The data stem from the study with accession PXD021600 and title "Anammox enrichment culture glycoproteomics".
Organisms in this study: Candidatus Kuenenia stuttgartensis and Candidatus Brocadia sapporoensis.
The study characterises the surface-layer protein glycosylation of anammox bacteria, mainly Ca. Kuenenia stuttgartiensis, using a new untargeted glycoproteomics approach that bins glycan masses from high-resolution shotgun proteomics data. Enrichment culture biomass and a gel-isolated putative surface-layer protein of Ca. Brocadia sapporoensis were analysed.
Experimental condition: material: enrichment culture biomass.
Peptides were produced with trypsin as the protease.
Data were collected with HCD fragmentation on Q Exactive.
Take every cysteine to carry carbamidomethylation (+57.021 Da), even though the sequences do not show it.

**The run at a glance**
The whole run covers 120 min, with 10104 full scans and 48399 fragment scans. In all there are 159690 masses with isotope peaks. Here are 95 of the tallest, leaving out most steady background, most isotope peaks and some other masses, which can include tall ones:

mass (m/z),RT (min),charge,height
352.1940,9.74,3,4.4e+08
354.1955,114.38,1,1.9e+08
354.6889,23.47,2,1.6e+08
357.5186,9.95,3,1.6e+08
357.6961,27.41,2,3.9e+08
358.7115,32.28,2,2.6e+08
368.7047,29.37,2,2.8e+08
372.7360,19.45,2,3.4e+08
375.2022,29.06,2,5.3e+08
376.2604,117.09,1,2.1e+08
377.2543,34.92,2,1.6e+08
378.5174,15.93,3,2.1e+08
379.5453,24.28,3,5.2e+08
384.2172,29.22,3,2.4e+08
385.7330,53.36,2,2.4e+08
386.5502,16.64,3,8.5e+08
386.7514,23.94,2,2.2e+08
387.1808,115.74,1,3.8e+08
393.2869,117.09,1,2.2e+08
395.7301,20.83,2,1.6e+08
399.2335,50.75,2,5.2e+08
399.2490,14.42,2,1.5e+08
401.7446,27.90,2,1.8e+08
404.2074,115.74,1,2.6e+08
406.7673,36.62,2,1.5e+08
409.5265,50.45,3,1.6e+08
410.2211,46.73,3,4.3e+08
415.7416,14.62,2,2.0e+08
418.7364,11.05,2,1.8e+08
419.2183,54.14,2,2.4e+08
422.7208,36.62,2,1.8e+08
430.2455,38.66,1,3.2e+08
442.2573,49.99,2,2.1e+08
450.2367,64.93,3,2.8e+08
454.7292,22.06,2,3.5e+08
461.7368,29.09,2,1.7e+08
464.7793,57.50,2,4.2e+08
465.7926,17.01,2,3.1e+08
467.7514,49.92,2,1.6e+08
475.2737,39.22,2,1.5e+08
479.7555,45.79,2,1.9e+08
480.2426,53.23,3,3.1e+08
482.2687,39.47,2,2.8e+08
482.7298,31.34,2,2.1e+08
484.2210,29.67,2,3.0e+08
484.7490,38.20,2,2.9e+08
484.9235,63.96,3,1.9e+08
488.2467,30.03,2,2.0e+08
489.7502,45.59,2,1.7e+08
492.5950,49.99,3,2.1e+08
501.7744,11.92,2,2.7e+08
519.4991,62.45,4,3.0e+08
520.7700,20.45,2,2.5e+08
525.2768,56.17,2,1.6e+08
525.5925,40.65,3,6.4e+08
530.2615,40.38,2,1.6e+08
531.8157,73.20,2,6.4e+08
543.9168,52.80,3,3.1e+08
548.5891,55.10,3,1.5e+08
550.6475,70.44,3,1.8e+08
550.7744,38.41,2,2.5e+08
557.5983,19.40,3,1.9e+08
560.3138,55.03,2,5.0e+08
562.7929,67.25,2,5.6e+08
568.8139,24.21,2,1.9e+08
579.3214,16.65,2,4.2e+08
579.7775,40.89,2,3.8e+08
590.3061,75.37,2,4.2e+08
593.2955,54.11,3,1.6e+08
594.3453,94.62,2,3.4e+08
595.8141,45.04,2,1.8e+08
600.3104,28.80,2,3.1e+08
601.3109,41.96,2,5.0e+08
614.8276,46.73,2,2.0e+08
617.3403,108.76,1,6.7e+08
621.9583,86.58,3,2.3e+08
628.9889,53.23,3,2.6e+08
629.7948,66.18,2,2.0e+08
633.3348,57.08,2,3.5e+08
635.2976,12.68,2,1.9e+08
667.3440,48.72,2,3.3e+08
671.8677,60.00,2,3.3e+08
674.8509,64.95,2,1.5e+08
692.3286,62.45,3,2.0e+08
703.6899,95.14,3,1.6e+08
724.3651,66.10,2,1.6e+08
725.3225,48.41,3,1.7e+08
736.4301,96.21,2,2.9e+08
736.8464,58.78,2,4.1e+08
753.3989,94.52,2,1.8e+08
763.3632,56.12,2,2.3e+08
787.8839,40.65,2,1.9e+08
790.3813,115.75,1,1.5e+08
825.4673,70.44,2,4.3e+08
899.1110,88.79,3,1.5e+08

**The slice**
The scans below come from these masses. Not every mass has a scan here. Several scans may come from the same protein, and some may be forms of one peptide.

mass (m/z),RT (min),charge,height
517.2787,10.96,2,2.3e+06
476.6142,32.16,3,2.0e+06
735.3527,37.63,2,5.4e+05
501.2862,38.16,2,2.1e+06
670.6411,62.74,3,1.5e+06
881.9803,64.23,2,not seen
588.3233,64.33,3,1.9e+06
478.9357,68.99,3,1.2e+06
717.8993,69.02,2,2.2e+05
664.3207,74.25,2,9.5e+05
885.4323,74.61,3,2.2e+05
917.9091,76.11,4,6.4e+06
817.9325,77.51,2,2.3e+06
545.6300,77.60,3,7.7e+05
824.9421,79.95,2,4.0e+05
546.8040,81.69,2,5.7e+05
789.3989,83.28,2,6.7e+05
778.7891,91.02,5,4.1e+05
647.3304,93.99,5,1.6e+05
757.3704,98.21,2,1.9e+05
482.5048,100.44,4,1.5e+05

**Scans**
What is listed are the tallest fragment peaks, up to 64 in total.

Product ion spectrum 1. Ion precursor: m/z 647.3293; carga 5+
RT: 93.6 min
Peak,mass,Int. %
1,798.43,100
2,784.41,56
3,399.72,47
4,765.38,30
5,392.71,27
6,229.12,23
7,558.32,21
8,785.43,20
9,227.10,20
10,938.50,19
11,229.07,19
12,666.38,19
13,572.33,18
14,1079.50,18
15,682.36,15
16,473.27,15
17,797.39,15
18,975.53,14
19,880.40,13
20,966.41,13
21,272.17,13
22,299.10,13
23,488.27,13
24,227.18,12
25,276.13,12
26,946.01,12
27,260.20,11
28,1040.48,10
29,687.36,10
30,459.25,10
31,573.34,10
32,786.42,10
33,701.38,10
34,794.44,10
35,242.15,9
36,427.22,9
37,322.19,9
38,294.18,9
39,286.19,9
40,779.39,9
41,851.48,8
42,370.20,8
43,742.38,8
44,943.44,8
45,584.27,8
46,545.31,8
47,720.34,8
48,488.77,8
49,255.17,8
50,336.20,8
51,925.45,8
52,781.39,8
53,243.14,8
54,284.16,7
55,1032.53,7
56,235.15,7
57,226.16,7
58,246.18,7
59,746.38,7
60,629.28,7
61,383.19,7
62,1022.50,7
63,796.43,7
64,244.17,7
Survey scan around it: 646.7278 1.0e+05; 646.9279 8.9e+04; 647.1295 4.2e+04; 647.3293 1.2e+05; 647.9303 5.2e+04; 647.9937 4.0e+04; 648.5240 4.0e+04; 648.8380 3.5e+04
Best hit: unassigned

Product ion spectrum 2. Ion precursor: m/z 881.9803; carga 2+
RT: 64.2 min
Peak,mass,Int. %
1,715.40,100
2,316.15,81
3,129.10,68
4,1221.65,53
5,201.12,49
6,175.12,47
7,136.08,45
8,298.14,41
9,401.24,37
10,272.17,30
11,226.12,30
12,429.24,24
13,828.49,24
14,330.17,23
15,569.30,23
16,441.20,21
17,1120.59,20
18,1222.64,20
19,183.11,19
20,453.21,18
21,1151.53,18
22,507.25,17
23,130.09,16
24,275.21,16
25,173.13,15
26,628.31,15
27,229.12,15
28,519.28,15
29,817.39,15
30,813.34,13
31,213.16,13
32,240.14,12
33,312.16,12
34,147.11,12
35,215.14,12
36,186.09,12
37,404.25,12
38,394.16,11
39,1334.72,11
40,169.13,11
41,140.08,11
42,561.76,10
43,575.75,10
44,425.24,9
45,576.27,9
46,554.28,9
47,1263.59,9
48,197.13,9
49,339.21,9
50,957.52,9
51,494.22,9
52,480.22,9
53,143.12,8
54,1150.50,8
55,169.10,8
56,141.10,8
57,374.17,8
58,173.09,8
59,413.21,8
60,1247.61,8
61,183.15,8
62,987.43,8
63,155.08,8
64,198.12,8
Best hit: VTDIITYEIPVDEKK [0.99]
From: Uncharacterized protein (KsCSTR_17100, Q1Q230, Kuenenia stuttgartiensis)
Explained peaks:
147.11,y1
275.21,y2
404.25,y3
519.28,y4
715.40,y6
828.49,y7
957.52,y8
1120.59,y9
1221.65,y10
1334.72,y11
201.12,b2
316.15,b3
429.24,b4
129.10,y1-H2O
130.09,y1-NH3
183.11,b2-H2O
298.14,b3-H2O
173.13,a2
401.24,a4
169.13,internal PV-CO
197.13,internal PV
215.14,internal IT
229.12,internal DI
312.16,internal PVD
330.17,internal TDI
394.16,internal TYE
425.24,internal IPVD
441.20,internal PVDE
507.25,internal ITYE
569.30,internal PVDEK
136.08,Imm-Y

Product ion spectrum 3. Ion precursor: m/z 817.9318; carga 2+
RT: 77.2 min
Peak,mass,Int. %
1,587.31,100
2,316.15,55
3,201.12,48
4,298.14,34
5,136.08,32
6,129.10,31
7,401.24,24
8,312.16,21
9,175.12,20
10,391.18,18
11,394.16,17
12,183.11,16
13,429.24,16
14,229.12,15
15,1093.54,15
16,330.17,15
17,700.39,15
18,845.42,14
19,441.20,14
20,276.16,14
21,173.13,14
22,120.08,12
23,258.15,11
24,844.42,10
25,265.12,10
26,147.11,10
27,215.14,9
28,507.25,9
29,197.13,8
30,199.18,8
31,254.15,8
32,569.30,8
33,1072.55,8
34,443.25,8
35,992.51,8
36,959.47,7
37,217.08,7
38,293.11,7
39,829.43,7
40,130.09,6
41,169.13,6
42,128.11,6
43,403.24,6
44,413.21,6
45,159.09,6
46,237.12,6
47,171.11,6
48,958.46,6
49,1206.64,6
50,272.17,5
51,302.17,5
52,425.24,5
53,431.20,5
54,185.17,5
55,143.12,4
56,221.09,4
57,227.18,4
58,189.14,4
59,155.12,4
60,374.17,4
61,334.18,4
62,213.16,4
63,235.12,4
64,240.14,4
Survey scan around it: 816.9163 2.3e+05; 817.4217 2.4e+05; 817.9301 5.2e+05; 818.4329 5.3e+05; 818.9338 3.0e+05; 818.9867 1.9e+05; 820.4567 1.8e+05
Against scan 2, this peptide measures about 128.10 Da lighter. Shared peaks include that scan's b2, b3, b4 and y1. Shifted by that mass: scan 2's y3 to 276.16 (y2 here), y4 to 391.18 (y3 here), y6 to 587.31 (y5 here), y7 to 700.39 (y6 here), y8 to 829.43 (y7 here).
Best hit: VTDIITYEIPVDEK [0.99]
From: Uncharacterized protein (KsCSTR_17100, Q1Q230, Kuenenia stuttgartiensis)
Explained peaks:
147.11,y1
276.16,y2
391.18,y3
587.31,y5
700.39,y6
829.43,y7
992.51,y8
1093.54,y9
1206.64,y10
201.12,b2
316.15,b3
429.24,b4
129.10,y1-H2O
130.09,y1-NH3
258.15,y2-H2O
569.30,y5-H2O
183.11,b2-H2O
298.14,b3-H2O
173.13,a2
401.24,a4
169.13,internal PV-CO
197.13,internal PV
199.18,internal II-CO
215.14,internal IT
217.08,internal TD
227.18,internal II
229.12,internal DI
237.12,internal TY-CO
265.12,internal TY
293.11,internal YE
312.16,internal PVD
330.17,internal TDI
394.16,internal TYE
425.24,internal IPVD
441.20,internal PVDE
443.25,internal TDII
507.25,internal ITYE
136.08,Imm-Y

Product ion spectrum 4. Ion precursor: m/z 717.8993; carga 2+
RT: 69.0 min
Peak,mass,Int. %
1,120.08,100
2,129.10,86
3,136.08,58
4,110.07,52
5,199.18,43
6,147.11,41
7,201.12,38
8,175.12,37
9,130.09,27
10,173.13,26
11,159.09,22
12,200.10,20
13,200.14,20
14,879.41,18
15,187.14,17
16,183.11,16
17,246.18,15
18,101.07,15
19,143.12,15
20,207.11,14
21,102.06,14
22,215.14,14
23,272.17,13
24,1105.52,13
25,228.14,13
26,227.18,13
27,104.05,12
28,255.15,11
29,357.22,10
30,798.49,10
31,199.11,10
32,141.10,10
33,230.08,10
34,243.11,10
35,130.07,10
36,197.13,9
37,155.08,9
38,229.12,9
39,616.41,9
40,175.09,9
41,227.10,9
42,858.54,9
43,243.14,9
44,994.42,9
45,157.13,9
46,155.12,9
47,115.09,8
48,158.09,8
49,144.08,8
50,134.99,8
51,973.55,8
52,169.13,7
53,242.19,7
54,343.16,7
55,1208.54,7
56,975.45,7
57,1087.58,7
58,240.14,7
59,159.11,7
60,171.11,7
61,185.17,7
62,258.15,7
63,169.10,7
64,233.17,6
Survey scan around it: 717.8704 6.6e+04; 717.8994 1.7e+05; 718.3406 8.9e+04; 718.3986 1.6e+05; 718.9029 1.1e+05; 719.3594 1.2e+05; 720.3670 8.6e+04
Best hit: LSFNDLELKEVK [0.99]
From: Uncharacterized protein (KsCSTR_17100, Q1Q230, Kuenenia stuttgartiensis)
Explained peaks:
147.11,y1
246.18,y2
616.41,y5
858.54,y7
973.55,y8
1087.58,y9
201.12,b2
129.10,y1-H2O
130.09,y1-NH3
357.22,y3-H2O
183.11,b2-H2O
173.13,a2
343.16,internal NDL
102.06,Imm-E
120.08,Imm-F

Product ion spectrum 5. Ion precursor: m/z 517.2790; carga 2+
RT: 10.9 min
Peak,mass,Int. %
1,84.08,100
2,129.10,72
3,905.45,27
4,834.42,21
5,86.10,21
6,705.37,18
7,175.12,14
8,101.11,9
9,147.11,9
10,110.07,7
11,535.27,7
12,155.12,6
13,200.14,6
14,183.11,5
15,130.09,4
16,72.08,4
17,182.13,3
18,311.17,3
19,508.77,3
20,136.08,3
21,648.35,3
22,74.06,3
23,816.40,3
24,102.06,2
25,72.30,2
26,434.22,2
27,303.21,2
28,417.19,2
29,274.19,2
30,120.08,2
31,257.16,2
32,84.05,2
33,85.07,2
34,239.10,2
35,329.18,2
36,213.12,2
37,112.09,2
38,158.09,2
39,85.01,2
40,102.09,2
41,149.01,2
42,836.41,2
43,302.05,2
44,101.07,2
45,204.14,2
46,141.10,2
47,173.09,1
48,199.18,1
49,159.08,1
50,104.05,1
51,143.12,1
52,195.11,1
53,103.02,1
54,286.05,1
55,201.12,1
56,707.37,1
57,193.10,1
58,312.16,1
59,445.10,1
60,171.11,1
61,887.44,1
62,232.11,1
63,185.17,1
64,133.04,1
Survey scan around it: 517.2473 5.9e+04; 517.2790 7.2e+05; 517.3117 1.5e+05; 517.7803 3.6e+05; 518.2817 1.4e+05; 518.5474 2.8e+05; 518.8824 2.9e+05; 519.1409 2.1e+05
Best hit: KAEGLTCVR [0.99]
From: Uncharacterized protein (KsCSTR_17100, Q1Q230, Kuenenia stuttgartiensis)
Explained peaks:
175.12,y1
274.19,y2
434.22,y3
535.27,y4
648.35,y5
705.37,y6
834.42,y7
905.45,y8
200.14,b2
329.18,b3
158.09,y1-NH3
257.16,y2-NH3
417.19,y3-NH3
887.44,y8-H2O
182.13,b2-H2O
183.11,b2-NH3
311.17,b3-H2O
312.16,b3-NH3
101.11,a1
508.77,prec-NH3(2+)
72.08,Imm-V
74.06,Imm-T
84.05,Imm-E-H2O
84.08,Imm-K-NH3
86.10,Imm-L/I
102.06,Imm-E
112.09,Imm-R-NH3
133.04,Imm-C(cam)

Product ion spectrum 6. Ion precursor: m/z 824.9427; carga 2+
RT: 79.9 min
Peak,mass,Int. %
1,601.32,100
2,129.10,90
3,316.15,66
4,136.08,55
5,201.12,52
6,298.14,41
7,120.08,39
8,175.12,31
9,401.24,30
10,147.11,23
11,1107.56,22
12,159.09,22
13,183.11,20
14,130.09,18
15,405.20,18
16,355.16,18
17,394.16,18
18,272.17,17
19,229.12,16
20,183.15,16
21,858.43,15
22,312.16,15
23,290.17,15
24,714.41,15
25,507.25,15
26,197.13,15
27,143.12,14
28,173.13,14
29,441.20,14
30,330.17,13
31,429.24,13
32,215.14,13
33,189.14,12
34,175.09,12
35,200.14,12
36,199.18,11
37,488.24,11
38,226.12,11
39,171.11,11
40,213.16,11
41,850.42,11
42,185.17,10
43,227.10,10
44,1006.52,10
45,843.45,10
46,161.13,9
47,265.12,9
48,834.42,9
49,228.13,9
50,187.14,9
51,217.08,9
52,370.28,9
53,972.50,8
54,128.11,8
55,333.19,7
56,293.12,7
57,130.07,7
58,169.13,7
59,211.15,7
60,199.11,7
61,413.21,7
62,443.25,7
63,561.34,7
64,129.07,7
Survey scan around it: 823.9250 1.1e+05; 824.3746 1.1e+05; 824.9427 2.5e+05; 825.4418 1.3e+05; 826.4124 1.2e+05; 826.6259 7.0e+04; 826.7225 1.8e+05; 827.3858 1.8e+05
Compared with scan 3, the neutral mass is about 14.02 Da heavier. Shared peaks include scan 3's b2, b3, b4 and y1. Moved by the same mass: that scan's y2 to 290.17, y3 to 405.20, y5 to 601.32, y6 to 714.41, y7 to 843.45.
Best hit: VTDIITYEIPVDE[+14.0157]K [0.90]
From: Uncharacterized protein (KsCSTR_17100, Q1Q230, Kuenenia stuttgartiensis)
Explained peaks:
147.11,y1
290.17,y2
405.20,y3
601.32,y5
714.41,y6
843.45,y7
1006.52,y8
1107.56,y9
201.12,b2
316.15,b3
429.24,b4
129.10,y1-H2O
130.09,y1-NH3
183.11,b2-H2O
298.14,b3-H2O
173.13,a2
401.24,a4
169.13,internal PV-CO
183.15,internal IP-CO
187.14,internal IT-CO
197.13,internal PV
211.15,internal IP
215.14,internal IT
217.08,internal TD
229.12,internal DI
265.12,internal TY
293.12,internal YE
312.16,internal PVD
330.17,internal TDI
394.16,internal TYE
443.25,internal TDII
507.25,internal ITYE
136.08,Imm-Y

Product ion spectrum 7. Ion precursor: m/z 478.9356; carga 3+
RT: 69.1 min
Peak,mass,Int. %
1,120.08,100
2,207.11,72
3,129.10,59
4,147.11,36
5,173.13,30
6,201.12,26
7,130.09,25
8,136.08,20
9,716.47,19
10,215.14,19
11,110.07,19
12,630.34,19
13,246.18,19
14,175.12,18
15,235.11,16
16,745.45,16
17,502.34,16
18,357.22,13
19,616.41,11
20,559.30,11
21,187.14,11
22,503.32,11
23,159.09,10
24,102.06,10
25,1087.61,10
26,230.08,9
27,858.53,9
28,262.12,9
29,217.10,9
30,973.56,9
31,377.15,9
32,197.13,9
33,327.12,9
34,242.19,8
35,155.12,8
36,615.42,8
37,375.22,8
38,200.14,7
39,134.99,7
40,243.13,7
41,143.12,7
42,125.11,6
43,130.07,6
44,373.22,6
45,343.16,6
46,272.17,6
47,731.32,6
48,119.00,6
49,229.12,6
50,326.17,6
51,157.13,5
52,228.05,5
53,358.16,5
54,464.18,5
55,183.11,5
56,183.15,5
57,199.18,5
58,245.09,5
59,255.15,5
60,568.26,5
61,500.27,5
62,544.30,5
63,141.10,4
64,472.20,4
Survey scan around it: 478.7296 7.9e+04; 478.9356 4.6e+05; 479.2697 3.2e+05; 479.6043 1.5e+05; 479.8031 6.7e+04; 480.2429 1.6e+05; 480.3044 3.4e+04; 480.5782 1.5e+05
The same neutral mass as scan 4, in a different charge state and at about the same time. The peaks in common include scan 4's b2, y1, y2, y5, y7 and y8.
Best hit: LSFNDLELKEVK [0.99]
From: Uncharacterized protein (KsCSTR_17100, Q1Q230, Kuenenia stuttgartiensis)
Explained peaks:
147.11,y1
246.18,y2
375.22,y3
503.32,y4
616.41,y5
745.45,y6
858.53,y7
973.56,y8
1087.61,y9
544.30,y9(2+)
201.12,b2
129.10,y1-H2O
130.09,y1-NH3
357.22,y3-H2O
183.11,b2-H2O
173.13,a2
343.16,internal NDL
358.16,internal DLE
377.15,internal FND
464.18,internal SFND
472.20,internal NDLE
102.06,Imm-E
120.08,Imm-F

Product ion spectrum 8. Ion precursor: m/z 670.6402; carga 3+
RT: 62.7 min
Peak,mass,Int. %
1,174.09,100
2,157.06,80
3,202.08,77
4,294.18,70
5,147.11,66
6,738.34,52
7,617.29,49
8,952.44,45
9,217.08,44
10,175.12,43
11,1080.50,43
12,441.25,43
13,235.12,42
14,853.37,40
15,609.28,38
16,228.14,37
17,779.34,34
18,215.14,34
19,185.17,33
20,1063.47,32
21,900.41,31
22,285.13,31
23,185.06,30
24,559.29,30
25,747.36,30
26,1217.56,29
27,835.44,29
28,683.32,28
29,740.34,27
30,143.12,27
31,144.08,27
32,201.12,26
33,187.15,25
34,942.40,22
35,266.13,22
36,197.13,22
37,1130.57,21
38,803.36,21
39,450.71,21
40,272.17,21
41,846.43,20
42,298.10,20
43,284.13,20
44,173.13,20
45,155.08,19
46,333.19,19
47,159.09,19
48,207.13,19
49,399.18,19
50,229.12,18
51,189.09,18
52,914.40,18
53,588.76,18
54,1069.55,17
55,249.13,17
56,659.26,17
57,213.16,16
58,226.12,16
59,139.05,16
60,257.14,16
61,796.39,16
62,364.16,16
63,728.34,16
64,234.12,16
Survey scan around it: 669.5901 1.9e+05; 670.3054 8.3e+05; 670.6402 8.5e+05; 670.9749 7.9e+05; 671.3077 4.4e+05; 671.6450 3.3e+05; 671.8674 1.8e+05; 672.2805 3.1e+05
Best hit: NSSEINFHQVDCHFFK isolated at M+1 [0.98]
From: Uncharacterized protein (KsCSTR_17100, Q1Q230, Kuenenia stuttgartiensis)
Explained peaks:
147.11,y1
294.18,y2
441.25,y3
738.34,y5
853.37,y6
952.44,y7
1080.50,y8
1217.56,y9
609.28,y9(2+)
202.08,b2
1063.47,y8-NH3
185.06,b2-NH3
174.09,a2
399.18,internal NFH

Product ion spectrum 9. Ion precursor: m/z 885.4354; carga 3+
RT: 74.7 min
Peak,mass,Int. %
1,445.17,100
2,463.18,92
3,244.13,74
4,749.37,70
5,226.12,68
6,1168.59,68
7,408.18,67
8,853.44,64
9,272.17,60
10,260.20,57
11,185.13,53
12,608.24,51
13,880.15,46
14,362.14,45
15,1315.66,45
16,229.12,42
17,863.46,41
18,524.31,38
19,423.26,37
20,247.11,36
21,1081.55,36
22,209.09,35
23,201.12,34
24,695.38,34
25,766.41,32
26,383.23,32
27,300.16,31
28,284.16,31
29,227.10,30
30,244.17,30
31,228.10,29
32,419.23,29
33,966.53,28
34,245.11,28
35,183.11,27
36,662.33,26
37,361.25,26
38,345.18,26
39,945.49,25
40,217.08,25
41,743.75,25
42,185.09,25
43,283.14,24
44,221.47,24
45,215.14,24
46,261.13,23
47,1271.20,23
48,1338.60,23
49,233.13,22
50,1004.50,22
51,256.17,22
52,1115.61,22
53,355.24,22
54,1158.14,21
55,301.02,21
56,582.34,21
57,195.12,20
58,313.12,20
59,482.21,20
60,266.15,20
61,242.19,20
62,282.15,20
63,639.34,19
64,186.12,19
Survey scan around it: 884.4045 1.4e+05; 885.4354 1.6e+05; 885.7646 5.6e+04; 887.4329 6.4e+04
Best hit: DKTTTDNDGKYVFSDLSAGNYTLK isolated at M+1 [0.98]
From: TonB-dependent receptor (KsCSTR_44220, Q1PWS7, Kuenenia stuttgartiensis)
Explained peaks:
260.20,y2
361.25,y3
524.31,y4
695.38,y6
766.41,y7
853.44,y8
966.53,y9
1081.55,y10
1168.59,y11
1315.66,y12
244.13,b2
345.18,b3
1338.60,b12
242.19,y2-H2O
749.37,y7-NH3
226.12,b2-H2O
227.10,b2-NH3

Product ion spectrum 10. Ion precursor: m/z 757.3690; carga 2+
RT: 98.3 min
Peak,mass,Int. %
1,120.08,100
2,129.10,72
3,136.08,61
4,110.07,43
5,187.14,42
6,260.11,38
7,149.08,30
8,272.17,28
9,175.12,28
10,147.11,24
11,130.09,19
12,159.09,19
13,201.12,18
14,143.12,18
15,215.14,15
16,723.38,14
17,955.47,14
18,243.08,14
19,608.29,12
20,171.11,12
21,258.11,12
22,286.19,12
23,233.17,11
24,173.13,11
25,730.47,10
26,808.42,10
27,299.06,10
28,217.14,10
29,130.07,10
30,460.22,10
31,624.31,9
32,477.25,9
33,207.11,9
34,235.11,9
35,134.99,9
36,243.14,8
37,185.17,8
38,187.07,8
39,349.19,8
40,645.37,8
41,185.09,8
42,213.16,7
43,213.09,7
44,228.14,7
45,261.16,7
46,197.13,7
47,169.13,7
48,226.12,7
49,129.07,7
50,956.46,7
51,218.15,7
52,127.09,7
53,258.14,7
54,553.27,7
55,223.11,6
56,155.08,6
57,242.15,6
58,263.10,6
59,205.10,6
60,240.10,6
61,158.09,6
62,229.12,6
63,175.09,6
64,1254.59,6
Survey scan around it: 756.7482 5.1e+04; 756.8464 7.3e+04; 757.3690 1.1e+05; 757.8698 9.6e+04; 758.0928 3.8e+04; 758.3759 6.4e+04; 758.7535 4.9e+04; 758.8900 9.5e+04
Best hit: MQEGIFSLMQMAK [0.99]
From: Acetyl-coenzyme A carboxylase carboxyl transferase subunit beta (accD, Q1PZ78, Kuenenia stuttgartiensis)
Explained peaks:
147.11,y1
218.15,y2
349.19,y3
477.25,y4
608.29,y5
808.42,y7
955.47,y8
260.11,b2
129.10,y1-H2O
130.09,y1-NH3
201.12,y2-NH3
460.22,y4-NH3
243.08,b2-NH3
120.08,Imm-F

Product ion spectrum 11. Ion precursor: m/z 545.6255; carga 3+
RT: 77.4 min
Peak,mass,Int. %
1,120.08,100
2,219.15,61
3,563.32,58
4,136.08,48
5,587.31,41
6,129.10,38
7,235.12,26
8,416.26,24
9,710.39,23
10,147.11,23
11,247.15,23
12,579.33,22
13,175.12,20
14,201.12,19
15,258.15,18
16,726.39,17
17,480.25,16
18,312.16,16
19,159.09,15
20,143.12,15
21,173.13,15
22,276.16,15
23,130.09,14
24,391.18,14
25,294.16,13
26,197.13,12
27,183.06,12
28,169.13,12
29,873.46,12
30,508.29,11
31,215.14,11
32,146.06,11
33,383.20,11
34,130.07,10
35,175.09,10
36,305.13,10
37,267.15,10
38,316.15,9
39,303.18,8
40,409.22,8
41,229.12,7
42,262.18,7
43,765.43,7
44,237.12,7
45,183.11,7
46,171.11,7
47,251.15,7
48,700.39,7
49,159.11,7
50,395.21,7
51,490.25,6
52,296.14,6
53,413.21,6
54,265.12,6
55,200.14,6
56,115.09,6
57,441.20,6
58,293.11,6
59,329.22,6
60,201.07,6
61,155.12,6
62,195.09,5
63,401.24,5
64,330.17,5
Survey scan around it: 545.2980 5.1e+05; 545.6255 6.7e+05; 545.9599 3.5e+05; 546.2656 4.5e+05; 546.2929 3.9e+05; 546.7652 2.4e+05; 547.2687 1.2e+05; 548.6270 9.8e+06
Same neutral mass as scan 3, at another charge and at about the same time. The peaks in common include scan 3's b2, b3, y1, y2, y3, y5 and y6.
Best hit: VTDIITYEIPVDEK [0.99]
From: Uncharacterized protein (KsCSTR_17100, Q1Q230, Kuenenia stuttgartiensis)
Explained peaks:
147.11,y1
276.16,y2
391.18,y3
490.25,y4
587.31,y5
294.16,y5(2+)
700.39,y6
201.12,b2
316.15,b3
129.10,y1-H2O
130.09,y1-NH3
258.15,y2-H2O
183.11,b2-H2O
173.13,a2
312.16,internal PVD
330.17,internal TDI
441.20,internal PVDE
136.08,Imm-Y

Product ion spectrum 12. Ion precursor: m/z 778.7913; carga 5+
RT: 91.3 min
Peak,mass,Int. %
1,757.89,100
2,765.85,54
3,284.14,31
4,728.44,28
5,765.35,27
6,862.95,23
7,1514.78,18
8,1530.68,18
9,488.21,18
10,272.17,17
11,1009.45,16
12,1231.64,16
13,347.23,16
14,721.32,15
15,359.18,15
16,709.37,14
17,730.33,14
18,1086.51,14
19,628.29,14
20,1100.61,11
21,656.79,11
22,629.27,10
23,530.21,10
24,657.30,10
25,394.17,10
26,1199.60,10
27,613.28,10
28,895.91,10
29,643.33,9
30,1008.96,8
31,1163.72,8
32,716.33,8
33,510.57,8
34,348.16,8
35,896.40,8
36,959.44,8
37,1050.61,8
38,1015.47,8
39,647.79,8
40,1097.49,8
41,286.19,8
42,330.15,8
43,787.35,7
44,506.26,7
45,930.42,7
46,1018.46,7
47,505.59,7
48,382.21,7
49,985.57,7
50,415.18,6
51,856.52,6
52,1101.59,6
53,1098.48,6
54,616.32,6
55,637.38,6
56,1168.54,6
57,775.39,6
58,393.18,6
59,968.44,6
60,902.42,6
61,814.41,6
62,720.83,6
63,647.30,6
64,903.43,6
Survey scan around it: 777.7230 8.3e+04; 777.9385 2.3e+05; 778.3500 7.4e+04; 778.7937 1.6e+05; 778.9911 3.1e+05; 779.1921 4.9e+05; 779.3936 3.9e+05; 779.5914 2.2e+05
Best hit: QPGEPHPSFHQSFAPYSGTIPIPWMDEKPNAVSIK [0.90]
From: Uncharacterized protein (KsCSTR_17100, Q1Q230, Kuenenia stuttgartiensis)
Explained peaks:
347.23,y3
728.44,y7
856.52,y8
985.57,y9
1100.61,y10
1231.64,y11
616.32,y11(2+)
709.37,y12(2+)
1514.78,y13
757.89,y13(2+)
505.59,y13(3+)
862.95,y15(2+)
394.17,b4-H2O
628.29,b6-H2O
629.27,b6-NH3
959.44,b9-H2O
1097.49,b10-NH3
613.28,b11-NH3(2+)
656.79,b12-NH3(2+)
730.33,b13-NH3(2+)
1530.68,b14-NH3
765.35,b14-H2O(2+)
765.85,b14-NH3(2+)
895.91,b16-NH3(2+)
1018.46,b19-NH3(2+)
775.39,prec-NH3(5+)
284.14,internal PW
330.15,internal PYS-H2O
348.16,internal PYS
382.21,internal PNAV
415.18,internal PWM
530.21,internal PWMD
787.35,internal PWMDEK

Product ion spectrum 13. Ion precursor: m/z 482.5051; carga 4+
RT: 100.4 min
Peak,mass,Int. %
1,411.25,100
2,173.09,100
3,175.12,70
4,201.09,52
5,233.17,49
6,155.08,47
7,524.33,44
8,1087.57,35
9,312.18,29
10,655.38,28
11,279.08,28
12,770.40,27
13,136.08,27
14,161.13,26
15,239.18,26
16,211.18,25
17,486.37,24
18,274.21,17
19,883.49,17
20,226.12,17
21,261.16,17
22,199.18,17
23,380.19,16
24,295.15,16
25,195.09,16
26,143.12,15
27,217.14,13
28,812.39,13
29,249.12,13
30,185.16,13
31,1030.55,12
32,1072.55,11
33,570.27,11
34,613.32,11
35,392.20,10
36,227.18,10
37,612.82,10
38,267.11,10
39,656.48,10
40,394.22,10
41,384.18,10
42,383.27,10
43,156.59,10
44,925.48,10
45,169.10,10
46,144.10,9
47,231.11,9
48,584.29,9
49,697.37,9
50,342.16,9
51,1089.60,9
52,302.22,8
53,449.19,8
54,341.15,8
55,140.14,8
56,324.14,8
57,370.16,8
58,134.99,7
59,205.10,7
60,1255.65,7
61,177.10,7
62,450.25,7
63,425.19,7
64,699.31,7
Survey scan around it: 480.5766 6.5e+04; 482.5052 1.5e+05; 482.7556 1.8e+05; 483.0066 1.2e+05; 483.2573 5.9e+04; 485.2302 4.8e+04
Best hit: AEFLLEHGFLDMIVHR [0.99]
From: Acetyl-coenzyme A carboxylase carboxyl transferase subunit beta (accD, Q1PZ78, Kuenenia stuttgartiensis)
Explained peaks:
175.12,y1
312.18,y2
156.59,y2(2+)
411.25,y3
524.33,y4
655.38,y5
770.40,y6
883.49,y7
1030.55,y8
1087.57,y9
612.82,y10(2+)
201.09,b2
295.15,y2-NH3
394.22,y3-NH3
173.09,a2
177.10,internal GF-CO
195.09,internal HG
199.18,internal LL-CO
205.10,internal GF
227.18,internal LL
233.17,internal FL-CO
261.16,internal FL
267.11,internal EH
342.16,internal HGF
380.19,internal LEH
613.32,y10(2+)+i

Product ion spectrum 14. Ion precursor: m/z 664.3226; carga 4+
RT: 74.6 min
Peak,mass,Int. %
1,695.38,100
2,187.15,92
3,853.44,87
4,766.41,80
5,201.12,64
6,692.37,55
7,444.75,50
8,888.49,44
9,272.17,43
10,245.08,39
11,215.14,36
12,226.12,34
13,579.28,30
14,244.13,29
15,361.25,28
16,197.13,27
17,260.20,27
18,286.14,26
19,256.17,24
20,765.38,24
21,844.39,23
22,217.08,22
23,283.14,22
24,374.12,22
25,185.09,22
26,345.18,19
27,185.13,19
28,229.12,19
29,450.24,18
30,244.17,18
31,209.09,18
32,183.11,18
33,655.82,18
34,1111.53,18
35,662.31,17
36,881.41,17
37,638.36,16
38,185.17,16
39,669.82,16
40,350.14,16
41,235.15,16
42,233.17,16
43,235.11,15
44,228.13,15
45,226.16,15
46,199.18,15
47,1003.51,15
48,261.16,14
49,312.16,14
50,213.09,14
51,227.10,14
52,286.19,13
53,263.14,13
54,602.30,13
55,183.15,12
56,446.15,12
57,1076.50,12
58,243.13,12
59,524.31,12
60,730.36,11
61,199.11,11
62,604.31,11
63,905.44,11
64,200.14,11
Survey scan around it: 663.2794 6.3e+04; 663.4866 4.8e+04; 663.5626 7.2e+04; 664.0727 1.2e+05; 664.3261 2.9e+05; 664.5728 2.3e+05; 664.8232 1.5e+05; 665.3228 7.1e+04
Best hit: DKTTTDNDGKYVFSDLSAGNYTLK isolated at M+1 [0.99]
From: TonB-dependent receptor (KsCSTR_44220, Q1PWS7, Kuenenia stuttgartiensis)
Explained peaks:
260.20,y2
361.25,y3
524.31,y4
638.36,y5
695.38,y6
766.41,y7
853.44,y8
244.13,b2
345.18,b3
662.31,b6
1076.50,b10
669.82,b12(2+)
844.39,b15(2+)
226.12,b2-H2O
227.10,b2-NH3
350.14,internal FSD
446.15,internal TDND

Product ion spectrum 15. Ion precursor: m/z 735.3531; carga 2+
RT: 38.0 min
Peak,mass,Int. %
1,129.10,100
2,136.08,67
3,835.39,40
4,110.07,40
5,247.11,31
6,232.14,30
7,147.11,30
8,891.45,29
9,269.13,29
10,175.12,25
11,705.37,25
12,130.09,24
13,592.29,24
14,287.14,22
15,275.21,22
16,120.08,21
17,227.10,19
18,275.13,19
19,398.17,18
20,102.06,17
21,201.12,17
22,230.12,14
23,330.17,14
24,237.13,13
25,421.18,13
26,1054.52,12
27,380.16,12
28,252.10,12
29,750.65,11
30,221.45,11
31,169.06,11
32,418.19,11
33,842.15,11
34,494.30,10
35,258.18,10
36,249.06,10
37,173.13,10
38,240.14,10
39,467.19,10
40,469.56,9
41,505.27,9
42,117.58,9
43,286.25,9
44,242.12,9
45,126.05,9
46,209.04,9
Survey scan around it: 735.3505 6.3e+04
Best hit: EGTQYWLSDDKK [0.99]
From: Uncharacterized protein (KsCSTR_17100, Q1Q230, Kuenenia stuttgartiensis)
Explained peaks:
147.11,y1
275.21,y2
505.27,y4
592.29,y5
705.37,y6
891.45,y7
1054.52,y8
129.10,y1-H2O
130.09,y1-NH3
258.18,y2-NH3
169.06,b2-H2O
398.17,b4-H2O
102.06,a1
269.13,internal GTQ-H2O
287.14,internal GTQ
136.08,Imm-Y

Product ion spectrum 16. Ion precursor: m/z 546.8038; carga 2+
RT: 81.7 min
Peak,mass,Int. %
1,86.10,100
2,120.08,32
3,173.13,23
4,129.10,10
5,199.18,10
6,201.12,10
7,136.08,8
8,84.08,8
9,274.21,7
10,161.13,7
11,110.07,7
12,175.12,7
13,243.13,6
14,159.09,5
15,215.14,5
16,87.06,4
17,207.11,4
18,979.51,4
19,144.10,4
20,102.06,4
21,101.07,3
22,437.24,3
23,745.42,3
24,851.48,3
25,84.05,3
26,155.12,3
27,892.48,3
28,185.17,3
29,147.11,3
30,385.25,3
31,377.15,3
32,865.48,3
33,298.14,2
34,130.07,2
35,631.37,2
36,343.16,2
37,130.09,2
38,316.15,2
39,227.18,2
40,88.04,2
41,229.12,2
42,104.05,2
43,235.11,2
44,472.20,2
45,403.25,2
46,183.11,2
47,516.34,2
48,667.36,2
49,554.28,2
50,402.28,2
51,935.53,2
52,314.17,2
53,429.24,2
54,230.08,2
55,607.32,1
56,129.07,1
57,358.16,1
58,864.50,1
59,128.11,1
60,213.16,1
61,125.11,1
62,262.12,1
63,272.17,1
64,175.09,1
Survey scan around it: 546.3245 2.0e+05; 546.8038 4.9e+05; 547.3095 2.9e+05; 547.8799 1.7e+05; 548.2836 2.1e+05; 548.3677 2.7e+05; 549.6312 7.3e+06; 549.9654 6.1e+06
Best hit: LSFNDLE[+14.0157]LK [0.25]; else LSFNDLELK[+14.0157] [0.10]
From: Uncharacterized protein (KsCSTR_17100, Q1Q230, Kuenenia stuttgartiensis), if the peptide is right
Explained peaks, taking the likeliest candidate:
147.11,y1
403.25,y3
516.34,y4
631.37,y5
745.42,y6
892.48,y7
979.51,y8
201.12,b2
129.10,y1-H2O
130.09,y1-NH3
385.25,y3-H2O
183.11,b2-H2O
173.13,a2
207.11,internal SF-CO
229.12,internal DL
230.08,internal ND
235.11,internal SF
262.12,internal FN
343.16,internal NDL
377.15,internal FND
84.08,Imm-K-NH3
86.10,Imm-L/I
87.06,Imm-N
88.04,Imm-D
120.08,Imm-F

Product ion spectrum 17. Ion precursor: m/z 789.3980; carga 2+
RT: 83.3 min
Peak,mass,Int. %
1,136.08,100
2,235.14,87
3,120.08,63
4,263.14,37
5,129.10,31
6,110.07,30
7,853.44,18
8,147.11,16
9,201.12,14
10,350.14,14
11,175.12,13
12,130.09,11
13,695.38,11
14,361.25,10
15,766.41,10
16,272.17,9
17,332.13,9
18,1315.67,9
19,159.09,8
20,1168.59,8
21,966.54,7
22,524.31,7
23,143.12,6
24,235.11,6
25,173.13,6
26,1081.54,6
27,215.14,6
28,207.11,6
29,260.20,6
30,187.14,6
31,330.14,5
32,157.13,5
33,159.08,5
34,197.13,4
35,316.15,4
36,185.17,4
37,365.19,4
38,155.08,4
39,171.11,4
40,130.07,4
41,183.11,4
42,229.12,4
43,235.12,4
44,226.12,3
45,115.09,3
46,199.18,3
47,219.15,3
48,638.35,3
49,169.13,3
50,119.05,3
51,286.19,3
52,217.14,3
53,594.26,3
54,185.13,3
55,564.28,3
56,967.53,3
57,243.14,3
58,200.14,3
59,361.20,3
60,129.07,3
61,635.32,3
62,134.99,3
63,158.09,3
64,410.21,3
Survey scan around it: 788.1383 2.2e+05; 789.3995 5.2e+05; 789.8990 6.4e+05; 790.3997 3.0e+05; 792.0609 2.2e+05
Best hit: YVFSDLSAGNYTLK [0.99]
From: TonB-dependent receptor (KsCSTR_44220, Q1PWS7, Kuenenia stuttgartiensis)
Explained peaks:
147.11,y1
260.20,y2
361.25,y3
524.31,y4
638.35,y5
695.38,y6
766.41,y7
853.44,y8
966.54,y9
1168.59,y11
1315.67,y12
263.14,b2
410.21,b3
129.10,y1-H2O
130.09,y1-NH3
594.26,b5-H2O
235.14,a2
129.07,internal AG
159.08,internal SA
173.13,internal LS-CO
183.11,internal LS-H2O
187.14,internal TL-CO
197.13,internal TL-H2O
201.12,internal LS
215.14,internal TL
229.12,internal DL
316.15,internal SDL
330.14,internal SAGN
332.13,internal FSD-H2O
350.14,internal FSD
120.08,Imm-F
136.08,Imm-Y

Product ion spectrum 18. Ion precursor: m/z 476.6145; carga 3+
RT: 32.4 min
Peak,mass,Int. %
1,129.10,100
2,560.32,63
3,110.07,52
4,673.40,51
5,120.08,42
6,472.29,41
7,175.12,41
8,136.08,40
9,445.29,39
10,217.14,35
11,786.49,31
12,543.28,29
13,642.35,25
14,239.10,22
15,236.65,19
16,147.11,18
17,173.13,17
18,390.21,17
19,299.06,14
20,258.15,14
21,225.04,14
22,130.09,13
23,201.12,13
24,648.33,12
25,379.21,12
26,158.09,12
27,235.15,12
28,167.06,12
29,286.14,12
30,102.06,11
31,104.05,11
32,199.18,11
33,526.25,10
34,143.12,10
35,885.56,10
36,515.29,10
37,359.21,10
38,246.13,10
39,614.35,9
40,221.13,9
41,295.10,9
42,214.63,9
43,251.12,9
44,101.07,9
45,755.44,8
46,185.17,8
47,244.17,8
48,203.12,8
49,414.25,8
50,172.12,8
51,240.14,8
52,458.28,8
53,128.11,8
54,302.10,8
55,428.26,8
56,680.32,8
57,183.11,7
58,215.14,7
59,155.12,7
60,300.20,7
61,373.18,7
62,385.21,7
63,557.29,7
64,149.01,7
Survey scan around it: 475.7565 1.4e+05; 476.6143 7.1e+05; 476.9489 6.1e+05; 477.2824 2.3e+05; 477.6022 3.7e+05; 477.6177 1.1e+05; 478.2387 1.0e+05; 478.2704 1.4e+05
Best hit: no confident match

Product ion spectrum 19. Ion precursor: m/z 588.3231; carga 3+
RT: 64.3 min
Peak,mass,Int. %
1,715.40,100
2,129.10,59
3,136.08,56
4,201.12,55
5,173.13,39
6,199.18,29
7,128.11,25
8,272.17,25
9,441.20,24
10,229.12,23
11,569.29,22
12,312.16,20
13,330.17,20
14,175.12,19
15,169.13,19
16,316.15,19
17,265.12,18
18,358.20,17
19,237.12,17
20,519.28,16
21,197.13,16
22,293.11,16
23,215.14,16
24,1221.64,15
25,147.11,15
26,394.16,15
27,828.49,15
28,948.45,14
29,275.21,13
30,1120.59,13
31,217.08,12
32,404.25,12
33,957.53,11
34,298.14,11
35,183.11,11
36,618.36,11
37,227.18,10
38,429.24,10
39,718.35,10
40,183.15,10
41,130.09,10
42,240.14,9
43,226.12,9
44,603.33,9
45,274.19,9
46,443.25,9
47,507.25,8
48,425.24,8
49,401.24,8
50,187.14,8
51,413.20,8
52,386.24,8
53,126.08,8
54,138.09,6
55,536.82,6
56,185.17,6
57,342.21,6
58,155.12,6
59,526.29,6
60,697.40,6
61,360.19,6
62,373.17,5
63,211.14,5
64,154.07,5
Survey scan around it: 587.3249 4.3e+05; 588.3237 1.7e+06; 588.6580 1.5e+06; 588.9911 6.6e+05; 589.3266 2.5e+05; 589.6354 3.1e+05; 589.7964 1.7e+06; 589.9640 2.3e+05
The same neutral mass as scan 2, in a different charge state and at about the same time. The peaks in common include that scan's y2, y3, y4, y6, y7, y8, y9 and y10.
Best hit: VTDIITYEIPVDEKK [0.99]
From: Uncharacterized protein (KsCSTR_17100, Q1Q230, Kuenenia stuttgartiensis)
Explained peaks:
147.11,y1
275.21,y2
404.25,y3
519.28,y4
715.40,y6
358.20,y6(2+)
828.49,y7
957.53,y8
1120.59,y9
1221.64,y10
201.12,b2
316.15,b3
429.24,b4
129.10,y1-H2O
130.09,y1-NH3
386.24,y3-H2O
697.40,y6-H2O
183.11,b2-H2O
298.14,b3-H2O
173.13,a2
401.24,a4
169.13,internal PV-CO
183.15,internal IP-CO
187.14,internal IT-CO
197.13,internal PV
199.18,internal II-CO
211.14,internal IP
215.14,internal IT
217.08,internal TD
227.18,internal II
229.12,internal DI
237.12,internal TY-CO
265.12,internal TY
293.11,internal YE
312.16,internal PVD
330.17,internal TDI
342.21,internal DII
373.17,internal DEK
394.16,internal TYE
425.24,internal IPVD
441.20,internal PVDE
443.25,internal TDII
507.25,internal ITYE
569.29,internal PVDEK
136.08,Imm-Y

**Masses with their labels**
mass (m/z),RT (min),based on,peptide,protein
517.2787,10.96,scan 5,KAEGLTCVR,Uncharacterized protein (Q1Q230)
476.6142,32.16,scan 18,unassigned,-
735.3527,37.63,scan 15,EGTQYWLSDDKK,Uncharacterized protein (Q1Q230)
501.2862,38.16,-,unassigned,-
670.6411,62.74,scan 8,NSSEINFHQVDCHFFK isolated at M+1,Uncharacterized protein (Q1Q230)
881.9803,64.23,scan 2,VTDIITYEIPVDEKK,Uncharacterized protein (Q1Q230)
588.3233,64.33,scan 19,VTDIITYEIPVDEKK,Uncharacterized protein (Q1Q230)
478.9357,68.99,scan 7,LSFNDLELKEVK,Uncharacterized protein (Q1Q230)
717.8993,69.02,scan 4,LSFNDLELKEVK,Uncharacterized protein (Q1Q230)
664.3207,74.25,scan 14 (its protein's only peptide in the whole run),DKTTTDNDGKYVFSDLSAGNYTLK isolated at M+1,TonB-dependent receptor (Q1PWS7) (rests on one peptide)
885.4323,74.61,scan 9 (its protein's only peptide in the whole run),DKTTTDNDGKYVFSDLSAGNYTLK isolated at M+1,TonB-dependent receptor (Q1PWS7) (rests on one peptide)
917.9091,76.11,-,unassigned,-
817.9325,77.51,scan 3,VTDIITYEIPVDEK,Uncharacterized protein (Q1Q230)
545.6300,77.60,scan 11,VTDIITYEIPVDEK,Uncharacterized protein (Q1Q230)
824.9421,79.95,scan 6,VTDIITYEIPVDE[+14.0157]K,Uncharacterized protein (Q1Q230)
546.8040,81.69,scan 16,LSFNDLE[+14.0157]LK (only a guess),"Uncharacterized protein (Q1Q230), if the peptide is right"
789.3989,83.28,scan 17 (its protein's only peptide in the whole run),YVFSDLSAGNYTLK,TonB-dependent receptor (Q1PWS7) (rests on one peptide)
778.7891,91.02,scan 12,QPGEPHPSFHQSFAPYSGTIPIPWMDEKPNAVSIK,Uncharacterized protein (Q1Q230)
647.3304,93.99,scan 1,unassigned,-
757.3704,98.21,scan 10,MQEGIFSLMQMAK,accD
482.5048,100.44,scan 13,AEFLLEHGFLDMIVHR,accD

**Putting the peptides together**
- Scans 2, 3, 4, 5, 6, 7, 8, 11, 12, 15 and 19: 7 peptides of Uncharacterized protein (KsCSTR_17100, Q1Q230, Kuenenia stuttgartiensis). These scans cover residues 48-97, 103-130, 139-147 and 150-161 of its 186 residues. Scan 16 may belong here too.
- Scans 9, 14 and 17: 2 peptides of TonB-dependent receptor (KsCSTR_44220, Q1PWS7, Kuenenia stuttgartiensis). These scans cover residues 72-95 of its 139 residues.
- Scans 10 and 13: 2 peptides of Acetyl-coenzyme A carboxylase carboxyl transferase subunit beta (accD, Q1PZ78, Kuenenia stuttgartiensis). These scans cover residues 159-171 and 240-255 of its 272 residues.